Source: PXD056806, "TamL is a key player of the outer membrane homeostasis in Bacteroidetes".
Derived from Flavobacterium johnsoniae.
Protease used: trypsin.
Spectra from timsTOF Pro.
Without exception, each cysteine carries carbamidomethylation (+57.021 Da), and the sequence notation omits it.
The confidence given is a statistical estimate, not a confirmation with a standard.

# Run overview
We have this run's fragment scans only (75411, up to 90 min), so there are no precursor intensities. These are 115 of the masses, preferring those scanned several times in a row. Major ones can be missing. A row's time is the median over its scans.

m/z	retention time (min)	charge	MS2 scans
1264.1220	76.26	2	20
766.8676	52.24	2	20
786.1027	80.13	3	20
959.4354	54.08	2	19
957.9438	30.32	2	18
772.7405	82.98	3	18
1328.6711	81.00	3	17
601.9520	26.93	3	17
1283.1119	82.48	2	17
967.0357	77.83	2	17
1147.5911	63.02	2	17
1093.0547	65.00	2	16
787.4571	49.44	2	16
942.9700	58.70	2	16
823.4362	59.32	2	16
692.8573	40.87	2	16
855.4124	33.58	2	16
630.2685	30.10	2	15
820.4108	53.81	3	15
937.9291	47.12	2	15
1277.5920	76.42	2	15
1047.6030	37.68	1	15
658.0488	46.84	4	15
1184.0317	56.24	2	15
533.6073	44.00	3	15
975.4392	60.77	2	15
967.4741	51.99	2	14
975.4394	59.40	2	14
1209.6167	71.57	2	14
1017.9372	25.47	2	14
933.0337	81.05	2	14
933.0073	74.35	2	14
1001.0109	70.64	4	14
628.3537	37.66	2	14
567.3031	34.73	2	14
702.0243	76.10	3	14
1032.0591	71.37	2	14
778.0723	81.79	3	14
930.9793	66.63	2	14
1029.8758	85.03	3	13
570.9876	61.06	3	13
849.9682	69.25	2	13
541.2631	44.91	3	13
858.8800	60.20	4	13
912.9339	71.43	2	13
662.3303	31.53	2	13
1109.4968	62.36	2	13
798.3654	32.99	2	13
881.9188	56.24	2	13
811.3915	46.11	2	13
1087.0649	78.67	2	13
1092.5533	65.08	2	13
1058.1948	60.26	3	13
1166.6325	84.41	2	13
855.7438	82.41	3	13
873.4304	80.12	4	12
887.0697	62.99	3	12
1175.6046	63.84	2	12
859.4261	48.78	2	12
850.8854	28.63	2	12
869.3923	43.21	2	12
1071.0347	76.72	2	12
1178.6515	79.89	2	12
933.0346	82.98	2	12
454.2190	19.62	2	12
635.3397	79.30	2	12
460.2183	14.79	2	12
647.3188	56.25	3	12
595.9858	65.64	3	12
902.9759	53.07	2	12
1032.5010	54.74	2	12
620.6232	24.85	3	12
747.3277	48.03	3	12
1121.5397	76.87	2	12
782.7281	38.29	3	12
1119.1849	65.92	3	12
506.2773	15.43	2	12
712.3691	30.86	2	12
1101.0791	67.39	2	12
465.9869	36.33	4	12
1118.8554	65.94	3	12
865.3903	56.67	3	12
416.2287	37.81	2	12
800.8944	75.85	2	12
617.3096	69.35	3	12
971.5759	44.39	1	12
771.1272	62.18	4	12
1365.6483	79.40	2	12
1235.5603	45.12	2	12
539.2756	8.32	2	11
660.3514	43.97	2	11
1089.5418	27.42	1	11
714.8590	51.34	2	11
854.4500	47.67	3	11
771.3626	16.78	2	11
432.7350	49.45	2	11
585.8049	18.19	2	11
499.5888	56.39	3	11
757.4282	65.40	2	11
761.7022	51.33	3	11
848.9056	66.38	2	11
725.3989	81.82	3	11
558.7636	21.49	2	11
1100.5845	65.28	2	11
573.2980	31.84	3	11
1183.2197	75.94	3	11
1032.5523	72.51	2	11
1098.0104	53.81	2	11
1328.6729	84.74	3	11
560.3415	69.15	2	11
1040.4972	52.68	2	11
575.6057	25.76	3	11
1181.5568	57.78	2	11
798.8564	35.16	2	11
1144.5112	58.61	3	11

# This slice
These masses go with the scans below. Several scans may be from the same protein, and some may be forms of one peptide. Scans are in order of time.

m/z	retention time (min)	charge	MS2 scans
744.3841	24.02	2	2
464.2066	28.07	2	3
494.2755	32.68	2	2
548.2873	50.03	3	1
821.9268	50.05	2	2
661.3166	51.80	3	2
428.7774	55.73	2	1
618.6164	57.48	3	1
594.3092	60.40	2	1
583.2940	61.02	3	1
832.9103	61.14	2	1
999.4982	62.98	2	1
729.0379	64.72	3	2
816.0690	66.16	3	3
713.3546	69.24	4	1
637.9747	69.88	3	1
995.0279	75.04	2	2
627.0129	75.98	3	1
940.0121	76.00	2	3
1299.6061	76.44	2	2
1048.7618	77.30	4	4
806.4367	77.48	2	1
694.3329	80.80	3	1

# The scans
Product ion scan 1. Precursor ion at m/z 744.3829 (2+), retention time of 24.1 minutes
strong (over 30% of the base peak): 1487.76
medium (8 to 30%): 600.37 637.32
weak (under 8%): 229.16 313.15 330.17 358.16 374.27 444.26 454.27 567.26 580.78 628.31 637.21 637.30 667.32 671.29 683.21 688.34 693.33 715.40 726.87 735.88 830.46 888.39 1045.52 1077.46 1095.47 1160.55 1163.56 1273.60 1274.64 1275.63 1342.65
Match: ITIDESNDPEKVK - 99%
From: Membrane fusion protein, multidrug efflux system (SAMN05444388_102477, A0A1M5JDU9)
Marked peaks: 229.16 y2-NH3; 330.17 int(TID); 358.16 int(IDE); 374.27 y3; 580.78 y10^2; 600.37 y5; 628.31 y11-H2O^2; 637.32 y11^2; 715.40 y6; 735.88 prec-NH3^2; 888.39 b8; 1045.52 y9; 1160.55 y10; 1487.76 prec

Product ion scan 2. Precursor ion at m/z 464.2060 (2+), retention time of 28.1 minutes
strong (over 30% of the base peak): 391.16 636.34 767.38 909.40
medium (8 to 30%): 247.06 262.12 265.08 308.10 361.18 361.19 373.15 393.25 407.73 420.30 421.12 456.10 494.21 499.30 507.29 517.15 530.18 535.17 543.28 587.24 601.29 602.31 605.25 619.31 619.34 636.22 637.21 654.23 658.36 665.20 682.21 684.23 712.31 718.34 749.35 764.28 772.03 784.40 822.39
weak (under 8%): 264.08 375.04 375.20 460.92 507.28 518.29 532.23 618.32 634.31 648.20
Match: CMENFVK - 99%
From: Aldehyde dehydrogenase (Fjoh_4869, A5FA99)
Marked peaks: 264.08 a2; 373.15 int(ENF-H2O); 391.16 int(ENF); 393.25 y3; 421.12 b3; 507.29 y4; 517.15 b4-H2O; 535.17 b4; 618.32 y5-H2O; 619.31 y5-NH3; 636.34 y5; 665.20 b5-NH3; 764.28 b6-NH3; 767.38 y6

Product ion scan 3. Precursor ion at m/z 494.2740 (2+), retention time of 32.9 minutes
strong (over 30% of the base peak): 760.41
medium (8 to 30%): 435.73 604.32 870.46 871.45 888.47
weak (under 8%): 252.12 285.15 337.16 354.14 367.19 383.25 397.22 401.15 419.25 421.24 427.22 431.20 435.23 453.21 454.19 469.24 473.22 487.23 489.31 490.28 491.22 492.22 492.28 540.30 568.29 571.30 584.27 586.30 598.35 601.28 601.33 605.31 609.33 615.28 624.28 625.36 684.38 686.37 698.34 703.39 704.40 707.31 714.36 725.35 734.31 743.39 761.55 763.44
Match: VQGVNAMIR - 99%
From: Aldehyde dehydrogenase (Fjoh_4869, A5FA99)
Marked peaks: 285.15 b3; 367.19 b4-NH3; 419.25 y3; 490.28 y4; 604.32 y5; 686.37 y6-NH3; 703.39 y6; 743.39 y7-NH3; 760.41 y7; 871.45 y8-NH3; 888.47 y8

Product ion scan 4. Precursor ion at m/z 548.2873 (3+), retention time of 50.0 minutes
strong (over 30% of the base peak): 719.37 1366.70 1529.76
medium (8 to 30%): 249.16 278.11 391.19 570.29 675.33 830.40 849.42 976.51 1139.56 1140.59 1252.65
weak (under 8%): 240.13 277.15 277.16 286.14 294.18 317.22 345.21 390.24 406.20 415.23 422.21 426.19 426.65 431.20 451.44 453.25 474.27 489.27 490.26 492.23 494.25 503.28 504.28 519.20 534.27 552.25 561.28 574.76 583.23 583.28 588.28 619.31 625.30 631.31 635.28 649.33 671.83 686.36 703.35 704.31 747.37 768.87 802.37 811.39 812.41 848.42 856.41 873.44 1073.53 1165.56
Match: IYNIYKEPQEAFK - 99%
From: Helix-turn-helix domain-containing protein (SAMN05444388_101657, A0A1M5H1C5)
Marked peaks: 249.16 a2; 277.16 b2; 278.11 int(YN); 294.18 y2; 391.19 b3; 494.25 y4; 504.28 b4; 561.28 y9-H2O^2; 570.29 y9^2; 631.31 b10-NH3^2; 649.33 b5-H2O; 675.33 b11^2; 719.37 y6; 830.40 y7-H2O; 848.42 y7; 976.51 y8; 1139.56 y9; 1252.65 y10; 1366.70 y11; 1529.76 y12

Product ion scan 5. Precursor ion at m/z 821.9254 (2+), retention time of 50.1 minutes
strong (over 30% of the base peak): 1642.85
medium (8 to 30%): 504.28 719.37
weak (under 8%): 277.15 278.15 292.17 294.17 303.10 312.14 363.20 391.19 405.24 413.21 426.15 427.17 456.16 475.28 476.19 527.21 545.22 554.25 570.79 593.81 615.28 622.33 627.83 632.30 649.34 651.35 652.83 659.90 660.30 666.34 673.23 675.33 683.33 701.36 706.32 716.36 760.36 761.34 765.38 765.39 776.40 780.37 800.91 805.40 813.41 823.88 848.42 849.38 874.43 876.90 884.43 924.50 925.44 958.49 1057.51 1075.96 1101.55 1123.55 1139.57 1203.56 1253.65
Same neutral mass as scan 4, in a different charge state and at about the same time. Recurring here: scan 4's b3, b4, b11^2, y6, y7 and y9.
Match: IYNIYKEPQEAFK - 99%
From: Helix-turn-helix domain-containing protein (SAMN05444388_101657, A0A1M5H1C5)
Marked peaks: 363.20 a3; 391.19 b3; 504.28 b4; 622.33 y5; 649.34 b5-H2O; 666.34 b11-H2O^2; 675.33 b11^2; 701.36 y6-H2O; 719.37 y6; 765.38 y12^2; 813.41 prec-NH3^2; 848.42 y7; 958.49 y8-H2O; 1139.57 y9; 1642.85 prec

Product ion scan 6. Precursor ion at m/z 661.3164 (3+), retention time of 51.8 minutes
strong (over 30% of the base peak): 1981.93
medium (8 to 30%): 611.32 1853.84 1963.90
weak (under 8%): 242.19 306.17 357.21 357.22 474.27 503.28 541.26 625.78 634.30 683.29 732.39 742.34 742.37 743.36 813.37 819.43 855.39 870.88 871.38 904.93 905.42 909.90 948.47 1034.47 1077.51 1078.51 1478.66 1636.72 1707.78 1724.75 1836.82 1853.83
Match: KLDFIDSEEYMHQAQK - 99%
From: Adenylosuccinate synthetase (purA, A5FHR3)
Marked peaks: 242.19 b2; 306.17 y5^2; 357.22 b3; 474.27 y4; 611.32 y5; 625.78 y10^2; 683.29 y11^2; 732.39 b6; 742.37 y6; 813.37 y13^2; 819.43 b7; 870.88 y14^2; 871.38 y14^2 M+1; 905.42 y7; 909.90 b15-NH3^2; 948.47 b8; 1034.47 y8; 1077.51 b9; 1078.51 b9 M+1; 1478.66 y12; 1636.72 b13; 1707.78 b14; 1836.82 y15-NH3; 1853.84 y15; 1981.93 prec

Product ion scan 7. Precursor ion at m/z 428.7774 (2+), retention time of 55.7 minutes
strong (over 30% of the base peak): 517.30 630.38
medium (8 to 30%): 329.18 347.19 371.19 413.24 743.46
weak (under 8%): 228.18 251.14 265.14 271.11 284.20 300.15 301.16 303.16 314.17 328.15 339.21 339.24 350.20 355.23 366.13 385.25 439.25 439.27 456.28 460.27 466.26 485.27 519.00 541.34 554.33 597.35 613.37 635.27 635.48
Match: LILGLEAK - 99%
From: Aldehyde dehydrogenase (Fjoh_4869, A5FA99)
Marked peaks: 284.20 int(ILG); 300.15 int(GLE); 314.17 int(LEA); 329.18 y3-H2O; 347.19 y3; 371.19 int(GLEA); 413.24 int(LGLE); 460.27 y4; 517.30 y5; 630.38 y6; 743.46 y7

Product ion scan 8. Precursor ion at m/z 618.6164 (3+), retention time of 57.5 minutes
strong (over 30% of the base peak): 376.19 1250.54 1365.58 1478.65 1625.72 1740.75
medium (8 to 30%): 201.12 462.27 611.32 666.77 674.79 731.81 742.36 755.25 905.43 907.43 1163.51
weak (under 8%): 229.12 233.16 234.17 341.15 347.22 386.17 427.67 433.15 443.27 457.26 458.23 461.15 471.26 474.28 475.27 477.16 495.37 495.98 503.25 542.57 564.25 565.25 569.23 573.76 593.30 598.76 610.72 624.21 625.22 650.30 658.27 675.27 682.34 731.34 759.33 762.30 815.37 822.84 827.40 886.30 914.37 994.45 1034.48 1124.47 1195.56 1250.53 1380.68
Compared with scan 6, the neutral mass is about 128.10 Da lighter. Shared peaks include that scan's y5, y6, y7, y8 and y12. Moved by the same mass: scan 6's b3 to 229.12 (b2 here).
Match: LDFIDSEEYMHQAQK - 99%
From: Adenylosuccinate synthetase (purA, A5FHR3)
Marked peaks: 201.12 a2; 229.12 b2; 376.19 b3; 461.15 int(DSEE); 471.26 b4-H2O; 542.57 y13^3; 611.32 y5; 742.36 y6; 905.43 y7; 1034.48 y8; 1163.51 y9; 1250.54 y10; 1365.58 y11; 1478.65 y12; 1625.72 y13; 1740.75 y14

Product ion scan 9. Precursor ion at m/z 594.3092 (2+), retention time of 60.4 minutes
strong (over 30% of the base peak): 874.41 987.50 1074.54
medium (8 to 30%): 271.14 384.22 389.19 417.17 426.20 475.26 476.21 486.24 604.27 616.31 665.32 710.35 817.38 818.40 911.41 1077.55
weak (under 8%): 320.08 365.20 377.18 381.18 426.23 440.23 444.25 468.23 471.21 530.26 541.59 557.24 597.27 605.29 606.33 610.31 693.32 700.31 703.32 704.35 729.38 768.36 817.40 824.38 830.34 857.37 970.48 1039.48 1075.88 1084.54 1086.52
Match: ISLGNVYYMK - 99%
From: Helix-turn-helix domain-containing protein (SAMN05444388_101657, A0A1M5H1C5)
Marked peaks: 377.18 int(NVY); 384.22 int(LGNV); 426.20 int(VYY); 557.24 int(VYYM); 604.27 y4; 729.38 b7-H2O; 817.38 y6; 857.37 y7-NH3; 874.41 y7; 970.48 y8-NH3; 987.50 y8; 1074.54 y9

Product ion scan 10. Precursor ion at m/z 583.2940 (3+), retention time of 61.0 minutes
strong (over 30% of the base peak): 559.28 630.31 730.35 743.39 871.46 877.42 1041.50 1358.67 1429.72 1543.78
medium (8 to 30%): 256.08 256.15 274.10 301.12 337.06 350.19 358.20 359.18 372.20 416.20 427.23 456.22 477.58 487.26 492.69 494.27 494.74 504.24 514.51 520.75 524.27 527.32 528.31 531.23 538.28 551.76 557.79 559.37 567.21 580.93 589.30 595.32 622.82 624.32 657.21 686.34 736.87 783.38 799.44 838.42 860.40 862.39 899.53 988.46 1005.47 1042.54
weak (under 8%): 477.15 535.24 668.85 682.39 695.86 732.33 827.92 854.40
Match: SEKVDALQFGNPWEK - 99%
From: Aldehyde dehydrogenase (Fjoh_4869, A5FA99)
Marked peaks: 372.20 b7^2; 538.28 b10^2; 559.28 y4; 630.31 b6; 730.35 y6; 736.87 b13^2; 743.39 b7; 860.40 y7-NH3; 871.46 b8; 877.42 y7; 988.46 y8-NH3; 1005.47 y8

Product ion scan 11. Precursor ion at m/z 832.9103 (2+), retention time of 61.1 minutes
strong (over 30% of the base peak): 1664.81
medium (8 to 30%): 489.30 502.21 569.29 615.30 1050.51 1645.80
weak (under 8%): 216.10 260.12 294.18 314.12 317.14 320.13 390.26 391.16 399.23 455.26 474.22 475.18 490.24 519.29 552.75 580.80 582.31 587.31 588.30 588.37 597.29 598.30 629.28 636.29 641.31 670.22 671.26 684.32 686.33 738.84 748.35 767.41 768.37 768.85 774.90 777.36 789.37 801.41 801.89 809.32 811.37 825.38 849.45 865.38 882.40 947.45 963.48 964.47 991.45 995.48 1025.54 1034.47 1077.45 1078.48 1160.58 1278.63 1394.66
Match: LGTDDLSDEMVTIQK - 90%
From: Helix-turn-helix domain-containing protein (SAMN05444388_101657, A0A1M5H1C5)
Marked peaks: 474.22 a5; 475.18 int(DEMV); 489.30 y4; 502.21 b5; 582.31 y10^2; 587.31 a6; 588.37 y5; 597.29 b6-H2O; 615.30 b6; 684.32 b7-H2O; 738.84 y13-H2O^2; 963.48 y8; 1050.51 y9; 1077.45 b10; 1278.63 y11

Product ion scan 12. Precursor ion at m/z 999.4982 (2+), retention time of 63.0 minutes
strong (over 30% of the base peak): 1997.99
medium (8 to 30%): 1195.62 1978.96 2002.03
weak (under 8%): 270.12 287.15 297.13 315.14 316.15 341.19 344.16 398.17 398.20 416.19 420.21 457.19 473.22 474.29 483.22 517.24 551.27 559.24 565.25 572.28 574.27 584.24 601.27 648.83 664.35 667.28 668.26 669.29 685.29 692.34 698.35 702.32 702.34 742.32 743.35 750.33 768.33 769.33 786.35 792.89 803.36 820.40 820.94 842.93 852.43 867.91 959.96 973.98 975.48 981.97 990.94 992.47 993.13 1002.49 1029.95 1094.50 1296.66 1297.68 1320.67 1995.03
Match: QWTGQTTPVFSTISSTEK - 99%
From: Aldehyde dehydrogenase (Fjoh_4869, A5FA99)
Marked peaks: 287.15 a2; 297.13 b2-H2O; 315.14 b2; 416.19 b3; 473.22 b4; 551.27 y5; 584.24 b5-NH3; 601.27 b5; 648.83 y12^2; 664.35 y6; 685.29 b6-NH3; 702.32 b6; 786.35 b7-NH3; 803.36 b7; 852.43 y8; 1195.62 y11; 1296.66 y12; 1997.99 prec

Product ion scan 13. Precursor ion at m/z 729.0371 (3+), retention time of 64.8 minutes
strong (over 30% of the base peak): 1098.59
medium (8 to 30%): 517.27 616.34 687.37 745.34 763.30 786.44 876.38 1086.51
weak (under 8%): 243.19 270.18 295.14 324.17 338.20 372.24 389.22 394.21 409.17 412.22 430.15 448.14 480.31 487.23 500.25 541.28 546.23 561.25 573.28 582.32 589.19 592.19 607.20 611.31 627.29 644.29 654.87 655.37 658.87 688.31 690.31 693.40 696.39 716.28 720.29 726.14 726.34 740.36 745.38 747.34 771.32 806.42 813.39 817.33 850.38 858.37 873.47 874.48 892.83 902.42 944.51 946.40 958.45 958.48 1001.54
Match: unknown
Part of the spectrum fits: GVITDSDGMPLPGASVAVQGGQK (3+), giving 389.22 y4; 517.27 y5; 573.28 b6; 616.34 y6; 745.34 b8; 786.44 y8; 873.47 y9; 876.38 b9; 1001.54 y11; 1086.51 b11; 1098.59 y12

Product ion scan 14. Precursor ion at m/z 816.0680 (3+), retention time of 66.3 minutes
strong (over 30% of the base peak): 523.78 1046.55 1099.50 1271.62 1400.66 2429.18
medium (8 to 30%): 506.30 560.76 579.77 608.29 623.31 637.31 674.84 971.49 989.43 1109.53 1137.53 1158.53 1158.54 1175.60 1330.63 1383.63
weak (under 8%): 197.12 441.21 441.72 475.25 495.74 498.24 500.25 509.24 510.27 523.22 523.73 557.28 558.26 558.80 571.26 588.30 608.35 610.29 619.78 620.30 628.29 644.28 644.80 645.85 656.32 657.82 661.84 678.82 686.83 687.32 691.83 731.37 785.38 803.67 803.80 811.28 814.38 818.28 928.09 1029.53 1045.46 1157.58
Match: GQNISHFPYNIEPENVTPVYK - 90%
From: Adenylosuccinate synthetase (purA, A5FHR3)
Marked peaks: 441.21 b8^2; 441.72 b8^2 M+1; 475.25 y8^2; 500.25 b5; 506.30 y4; 523.78 y9^2; 571.26 b10-NH3^2; 579.77 b10^2; 588.30 y10^2; 637.31 b6; 691.83 b12-H2O^2; 1029.53 y9-NH3; 1046.55 y9; 1157.58 y10-H2O; 1158.53 b10; 1175.60 y10; 1271.62 b11; 1383.63 b12-NH3; 1400.66 b12

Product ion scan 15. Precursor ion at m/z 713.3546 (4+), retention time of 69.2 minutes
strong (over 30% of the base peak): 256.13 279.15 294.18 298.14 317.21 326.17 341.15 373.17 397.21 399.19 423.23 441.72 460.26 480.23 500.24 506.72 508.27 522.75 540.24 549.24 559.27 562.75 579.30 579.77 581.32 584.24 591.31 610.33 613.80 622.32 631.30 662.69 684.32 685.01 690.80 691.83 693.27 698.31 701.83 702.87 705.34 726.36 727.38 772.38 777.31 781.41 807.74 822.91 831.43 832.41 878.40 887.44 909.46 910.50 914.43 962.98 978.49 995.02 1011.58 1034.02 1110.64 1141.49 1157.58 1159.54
Relative to scan 14, this peptide measures about 404.21 Da heavier. Shared peaks include that scan's b5 and b10^2. Shifted by that mass: scan 14's y4 to 910.50 (y7 here).
Match: GQNISHFPYNIEPENVTPVYKEFK - 90%
From: Adenylosuccinate synthetase (purA, A5FHR3)
Marked peaks: 294.18 y2; 423.23 y3; 500.24 b5; 522.75 b9^2; 579.77 b10^2; 691.83 b12-H2O^2; 781.41 y13-H2O^2; 910.50 y7; 1034.02 y17^2; 1141.49 b10-NH3

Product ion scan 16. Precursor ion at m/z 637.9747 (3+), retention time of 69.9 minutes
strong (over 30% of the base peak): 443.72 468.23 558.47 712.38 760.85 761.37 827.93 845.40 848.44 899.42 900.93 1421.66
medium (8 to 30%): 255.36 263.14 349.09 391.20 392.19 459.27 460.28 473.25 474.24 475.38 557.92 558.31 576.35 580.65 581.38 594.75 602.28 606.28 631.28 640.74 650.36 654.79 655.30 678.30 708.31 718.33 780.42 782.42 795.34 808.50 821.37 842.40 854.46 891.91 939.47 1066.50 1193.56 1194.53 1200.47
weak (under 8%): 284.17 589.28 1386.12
Match: INYVINEMITN(+0.98)HMYR - 55%
From: Helix-turn-helix domain-containing protein (SAMN05444388_101657, A0A1M5H1C5), if the peptide is right
Marked peaks: 391.20 b3; 468.23 y7^2; 473.25 b4-NH3; 655.30 y10^2; 761.37 y12^2; 1066.50 y8

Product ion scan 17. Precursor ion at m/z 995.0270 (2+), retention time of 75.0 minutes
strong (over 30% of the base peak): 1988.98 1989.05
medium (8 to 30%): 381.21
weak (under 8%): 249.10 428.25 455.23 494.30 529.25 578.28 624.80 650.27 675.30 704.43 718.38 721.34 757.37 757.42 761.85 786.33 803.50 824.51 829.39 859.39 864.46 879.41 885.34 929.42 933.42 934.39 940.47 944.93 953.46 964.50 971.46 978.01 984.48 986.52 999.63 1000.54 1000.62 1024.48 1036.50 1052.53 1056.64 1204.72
Match: VYHEEQFGPVVPIISFK - 90%
From: Aldehyde dehydrogenase (Fjoh_4869, A5FA99)
Marked peaks: 381.21 y3; 494.30 y4; 529.25 b4; 704.43 y6; 786.33 b6; 803.50 y7; 933.42 b7; 986.52 prec-NH3^2; 999.63 y9; 1056.64 y10; 1989.05 prec

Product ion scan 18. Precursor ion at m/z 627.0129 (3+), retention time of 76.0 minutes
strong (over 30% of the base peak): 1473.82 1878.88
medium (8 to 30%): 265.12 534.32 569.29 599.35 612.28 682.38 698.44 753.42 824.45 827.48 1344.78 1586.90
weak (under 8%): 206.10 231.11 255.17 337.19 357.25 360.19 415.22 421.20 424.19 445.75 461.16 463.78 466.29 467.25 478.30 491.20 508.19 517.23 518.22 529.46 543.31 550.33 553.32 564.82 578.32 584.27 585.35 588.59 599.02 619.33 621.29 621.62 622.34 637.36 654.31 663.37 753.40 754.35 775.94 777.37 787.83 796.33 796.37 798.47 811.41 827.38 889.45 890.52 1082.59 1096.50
Match: EYIEFIEKEIEVPIK - 90%
From: Adenylosuccinate synthetase (purA, A5FHR3)
Marked peaks: 265.12 a2; 357.25 y3; 478.30 y8^2; 517.23 b4-H2O; 585.35 y5; 599.35 y10^2; 698.44 y6; 777.37 b6-H2O; 827.48 y7; 1344.78 y11; 1473.82 y12; 1586.90 y13

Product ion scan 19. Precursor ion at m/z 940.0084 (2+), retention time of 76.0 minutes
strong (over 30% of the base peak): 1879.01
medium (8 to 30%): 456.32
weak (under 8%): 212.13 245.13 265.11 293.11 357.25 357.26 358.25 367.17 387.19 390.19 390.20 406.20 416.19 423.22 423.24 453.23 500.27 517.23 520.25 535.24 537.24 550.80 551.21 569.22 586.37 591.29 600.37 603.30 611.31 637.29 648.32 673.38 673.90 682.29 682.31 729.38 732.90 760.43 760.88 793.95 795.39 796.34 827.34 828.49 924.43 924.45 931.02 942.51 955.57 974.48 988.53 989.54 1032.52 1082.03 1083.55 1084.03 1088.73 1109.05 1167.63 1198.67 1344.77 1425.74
Match: EYIEFIEKEIEVPIK - 99%
From: Adenylosuccinate synthetase (purA, A5FHR3)
Marked peaks: 293.11 b2; 357.25 y3; 406.20 b3; 456.32 y4; 517.23 b4-H2O; 535.24 b4; 591.29 b9^2; 682.31 b5; 793.95 y13^2; 795.39 b6; 924.43 b7; 931.02 prec-H2O^2; 955.57 y8; 1344.77 y11; 1879.01 prec

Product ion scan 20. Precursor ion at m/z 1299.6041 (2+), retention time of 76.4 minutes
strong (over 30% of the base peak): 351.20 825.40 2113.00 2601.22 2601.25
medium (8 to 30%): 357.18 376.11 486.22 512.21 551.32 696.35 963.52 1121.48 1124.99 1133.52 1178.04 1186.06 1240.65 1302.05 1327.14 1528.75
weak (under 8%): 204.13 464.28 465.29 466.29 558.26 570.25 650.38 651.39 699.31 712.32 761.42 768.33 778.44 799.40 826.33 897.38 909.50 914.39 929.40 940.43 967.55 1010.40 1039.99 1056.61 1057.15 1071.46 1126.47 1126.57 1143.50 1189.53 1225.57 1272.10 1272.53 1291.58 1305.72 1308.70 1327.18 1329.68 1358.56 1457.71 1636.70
Match: DIQEPLEDMAESNYGQQVSLFGK - 99%
From: Aldehyde dehydrogenase (Fjoh_4869, A5FA99)
Marked peaks: 204.13 y2; 351.20 y3; 357.18 b3; 464.28 y4; 486.22 b4; 551.32 y5; 650.38 y6; 696.35 b6; 761.42 y7-NH3; 778.44 y7; 825.40 b7; 940.43 b8; 963.52 y9; 1071.46 b9; 1126.57 y10; 1240.65 y11; 1358.56 b12; 2113.00 y19

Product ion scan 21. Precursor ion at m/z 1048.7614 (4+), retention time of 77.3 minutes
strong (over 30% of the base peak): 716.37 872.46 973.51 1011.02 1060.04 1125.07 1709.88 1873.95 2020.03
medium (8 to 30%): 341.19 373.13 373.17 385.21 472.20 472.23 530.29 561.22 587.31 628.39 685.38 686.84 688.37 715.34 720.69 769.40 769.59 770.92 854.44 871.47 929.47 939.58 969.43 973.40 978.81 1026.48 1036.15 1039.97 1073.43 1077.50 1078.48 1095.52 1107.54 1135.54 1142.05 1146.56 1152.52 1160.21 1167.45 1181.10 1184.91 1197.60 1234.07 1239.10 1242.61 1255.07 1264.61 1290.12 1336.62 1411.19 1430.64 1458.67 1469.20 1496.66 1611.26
Match: unknown

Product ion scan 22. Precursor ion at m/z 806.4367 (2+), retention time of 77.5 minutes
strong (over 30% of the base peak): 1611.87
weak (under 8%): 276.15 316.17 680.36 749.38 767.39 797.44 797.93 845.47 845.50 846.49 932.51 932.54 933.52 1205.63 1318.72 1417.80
Match: HGVLCISPLLEAFR - 90%
From: Aldehyde dehydrogenase (Fjoh_4869, A5FA99)
Marked peaks: 276.15 b3-H2O; 680.36 b6; 749.38 b7-H2O; 767.39 b7; 797.44 prec-H2O^2; 797.93 prec-NH3^2; 845.50 y7; 932.51 y8; 1205.63 y10; 1318.72 y11; 1417.80 y12; 1611.87 prec

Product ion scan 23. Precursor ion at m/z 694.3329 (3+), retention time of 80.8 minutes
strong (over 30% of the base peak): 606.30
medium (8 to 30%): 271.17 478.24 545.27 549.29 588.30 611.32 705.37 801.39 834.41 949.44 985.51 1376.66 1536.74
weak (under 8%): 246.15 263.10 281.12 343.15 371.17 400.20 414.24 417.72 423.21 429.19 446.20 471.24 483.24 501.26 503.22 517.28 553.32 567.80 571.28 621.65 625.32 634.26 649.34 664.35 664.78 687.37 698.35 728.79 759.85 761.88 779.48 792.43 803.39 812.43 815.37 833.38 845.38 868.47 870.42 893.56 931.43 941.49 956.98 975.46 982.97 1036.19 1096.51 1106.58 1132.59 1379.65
Match: VGSGPFPTELFDEVGATMAR - 90%
From: Adenylosuccinate synthetase (purA, A5FHR3)
Marked peaks: 263.10 int(FD); 478.24 y4; 517.28 a6; 545.27 b6; 549.29 y5; 588.30 y6-H2O; 606.30 y6; 687.37 y7-H2O; 705.37 y7; 759.85 y14-H2O^2; 834.41 y8; 931.43 y9-H2O; 949.44 y9; 982.97 y19-NH3^2; 985.51 b10; 1096.51 y10; 1132.59 b11; 1376.66 b13; 1536.74 y14

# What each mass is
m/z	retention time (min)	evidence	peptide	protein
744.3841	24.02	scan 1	ITIDESNDPEKVK	Membrane fusion protein, multidrug efflux system (A0A1M5JDU9)
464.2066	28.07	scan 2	CMENFVK	Aldehyde dehydrogenase (A5FA99)
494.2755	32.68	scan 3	VQGVNAMIR	Aldehyde dehydrogenase (A5FA99)
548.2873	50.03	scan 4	IYNIYKEPQEAFK	Helix-turn-helix domain-containing protein (A0A1M5H1C5)
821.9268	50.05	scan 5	IYNIYKEPQEAFK	Helix-turn-helix domain-containing protein (A0A1M5H1C5)
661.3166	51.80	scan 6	KLDFIDSEEYMHQAQK	purA
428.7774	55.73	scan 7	LILGLEAK	Aldehyde dehydrogenase (A5FA99)
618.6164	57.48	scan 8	LDFIDSEEYMHQAQK	purA
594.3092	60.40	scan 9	ISLGNVYYMK	Helix-turn-helix domain-containing protein (A0A1M5H1C5)
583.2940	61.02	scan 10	SEKVDALQFGNPWEK	Aldehyde dehydrogenase (A5FA99)
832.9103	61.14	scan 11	LGTDDLSDEMVTIQK	Helix-turn-helix domain-containing protein (A0A1M5H1C5)
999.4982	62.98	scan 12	QWTGQTTPVFSTISSTEK	Aldehyde dehydrogenase (A5FA99)
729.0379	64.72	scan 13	not assigned	-
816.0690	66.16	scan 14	GQNISHFPYNIEPENVTPVYK	purA
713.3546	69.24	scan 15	GQNISHFPYNIEPENVTPVYKEFK	purA
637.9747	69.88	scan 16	INYVINEMITN(+0.98)HMYR (uncertain)	Helix-turn-helix domain-containing protein (A0A1M5H1C5), if the peptide is right
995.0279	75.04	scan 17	VYHEEQFGPVVPIISFK	Aldehyde dehydrogenase (A5FA99)
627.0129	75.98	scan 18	EYIEFIEKEIEVPIK	purA
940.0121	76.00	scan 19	EYIEFIEKEIEVPIK	purA
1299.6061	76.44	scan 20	DIQEPLEDMAESNYGQQVSLFGK	Aldehyde dehydrogenase (A5FA99)
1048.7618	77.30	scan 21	not assigned	-
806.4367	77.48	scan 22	HGVLCISPLLEAFR	Aldehyde dehydrogenase (A5FA99)
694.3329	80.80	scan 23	VGSGPFPTELFDEVGATMAR	purA

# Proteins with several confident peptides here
- Scans 2, 3, 7, 10, 12, 17, 20 and 22: 8 peptides of Aldehyde dehydrogenase (Fjoh_4869, A5FA99). These scans cover residues 27-44, 90-96, 151-159, 200-213, 268-275, 326-340 and 397-436 of its 526 residues.
- Scans 4, 5, 9 and 11: 3 peptides of Helix-turn-helix domain-containing protein (SAMN05444388_101657, A0A1M5H1C5). These scans cover residues 245-254, 331-343 and 370-384 of its 585 residues. Scan 16 may belong here too.
- Scans 6, 8, 14, 15, 18, 19 and 23: 6 peptides of Adenylosuccinate synthetase (purA, A5FHR3). These scans cover residues 198-213, 273-292, 351-374 and 395-409 of its 423 residues.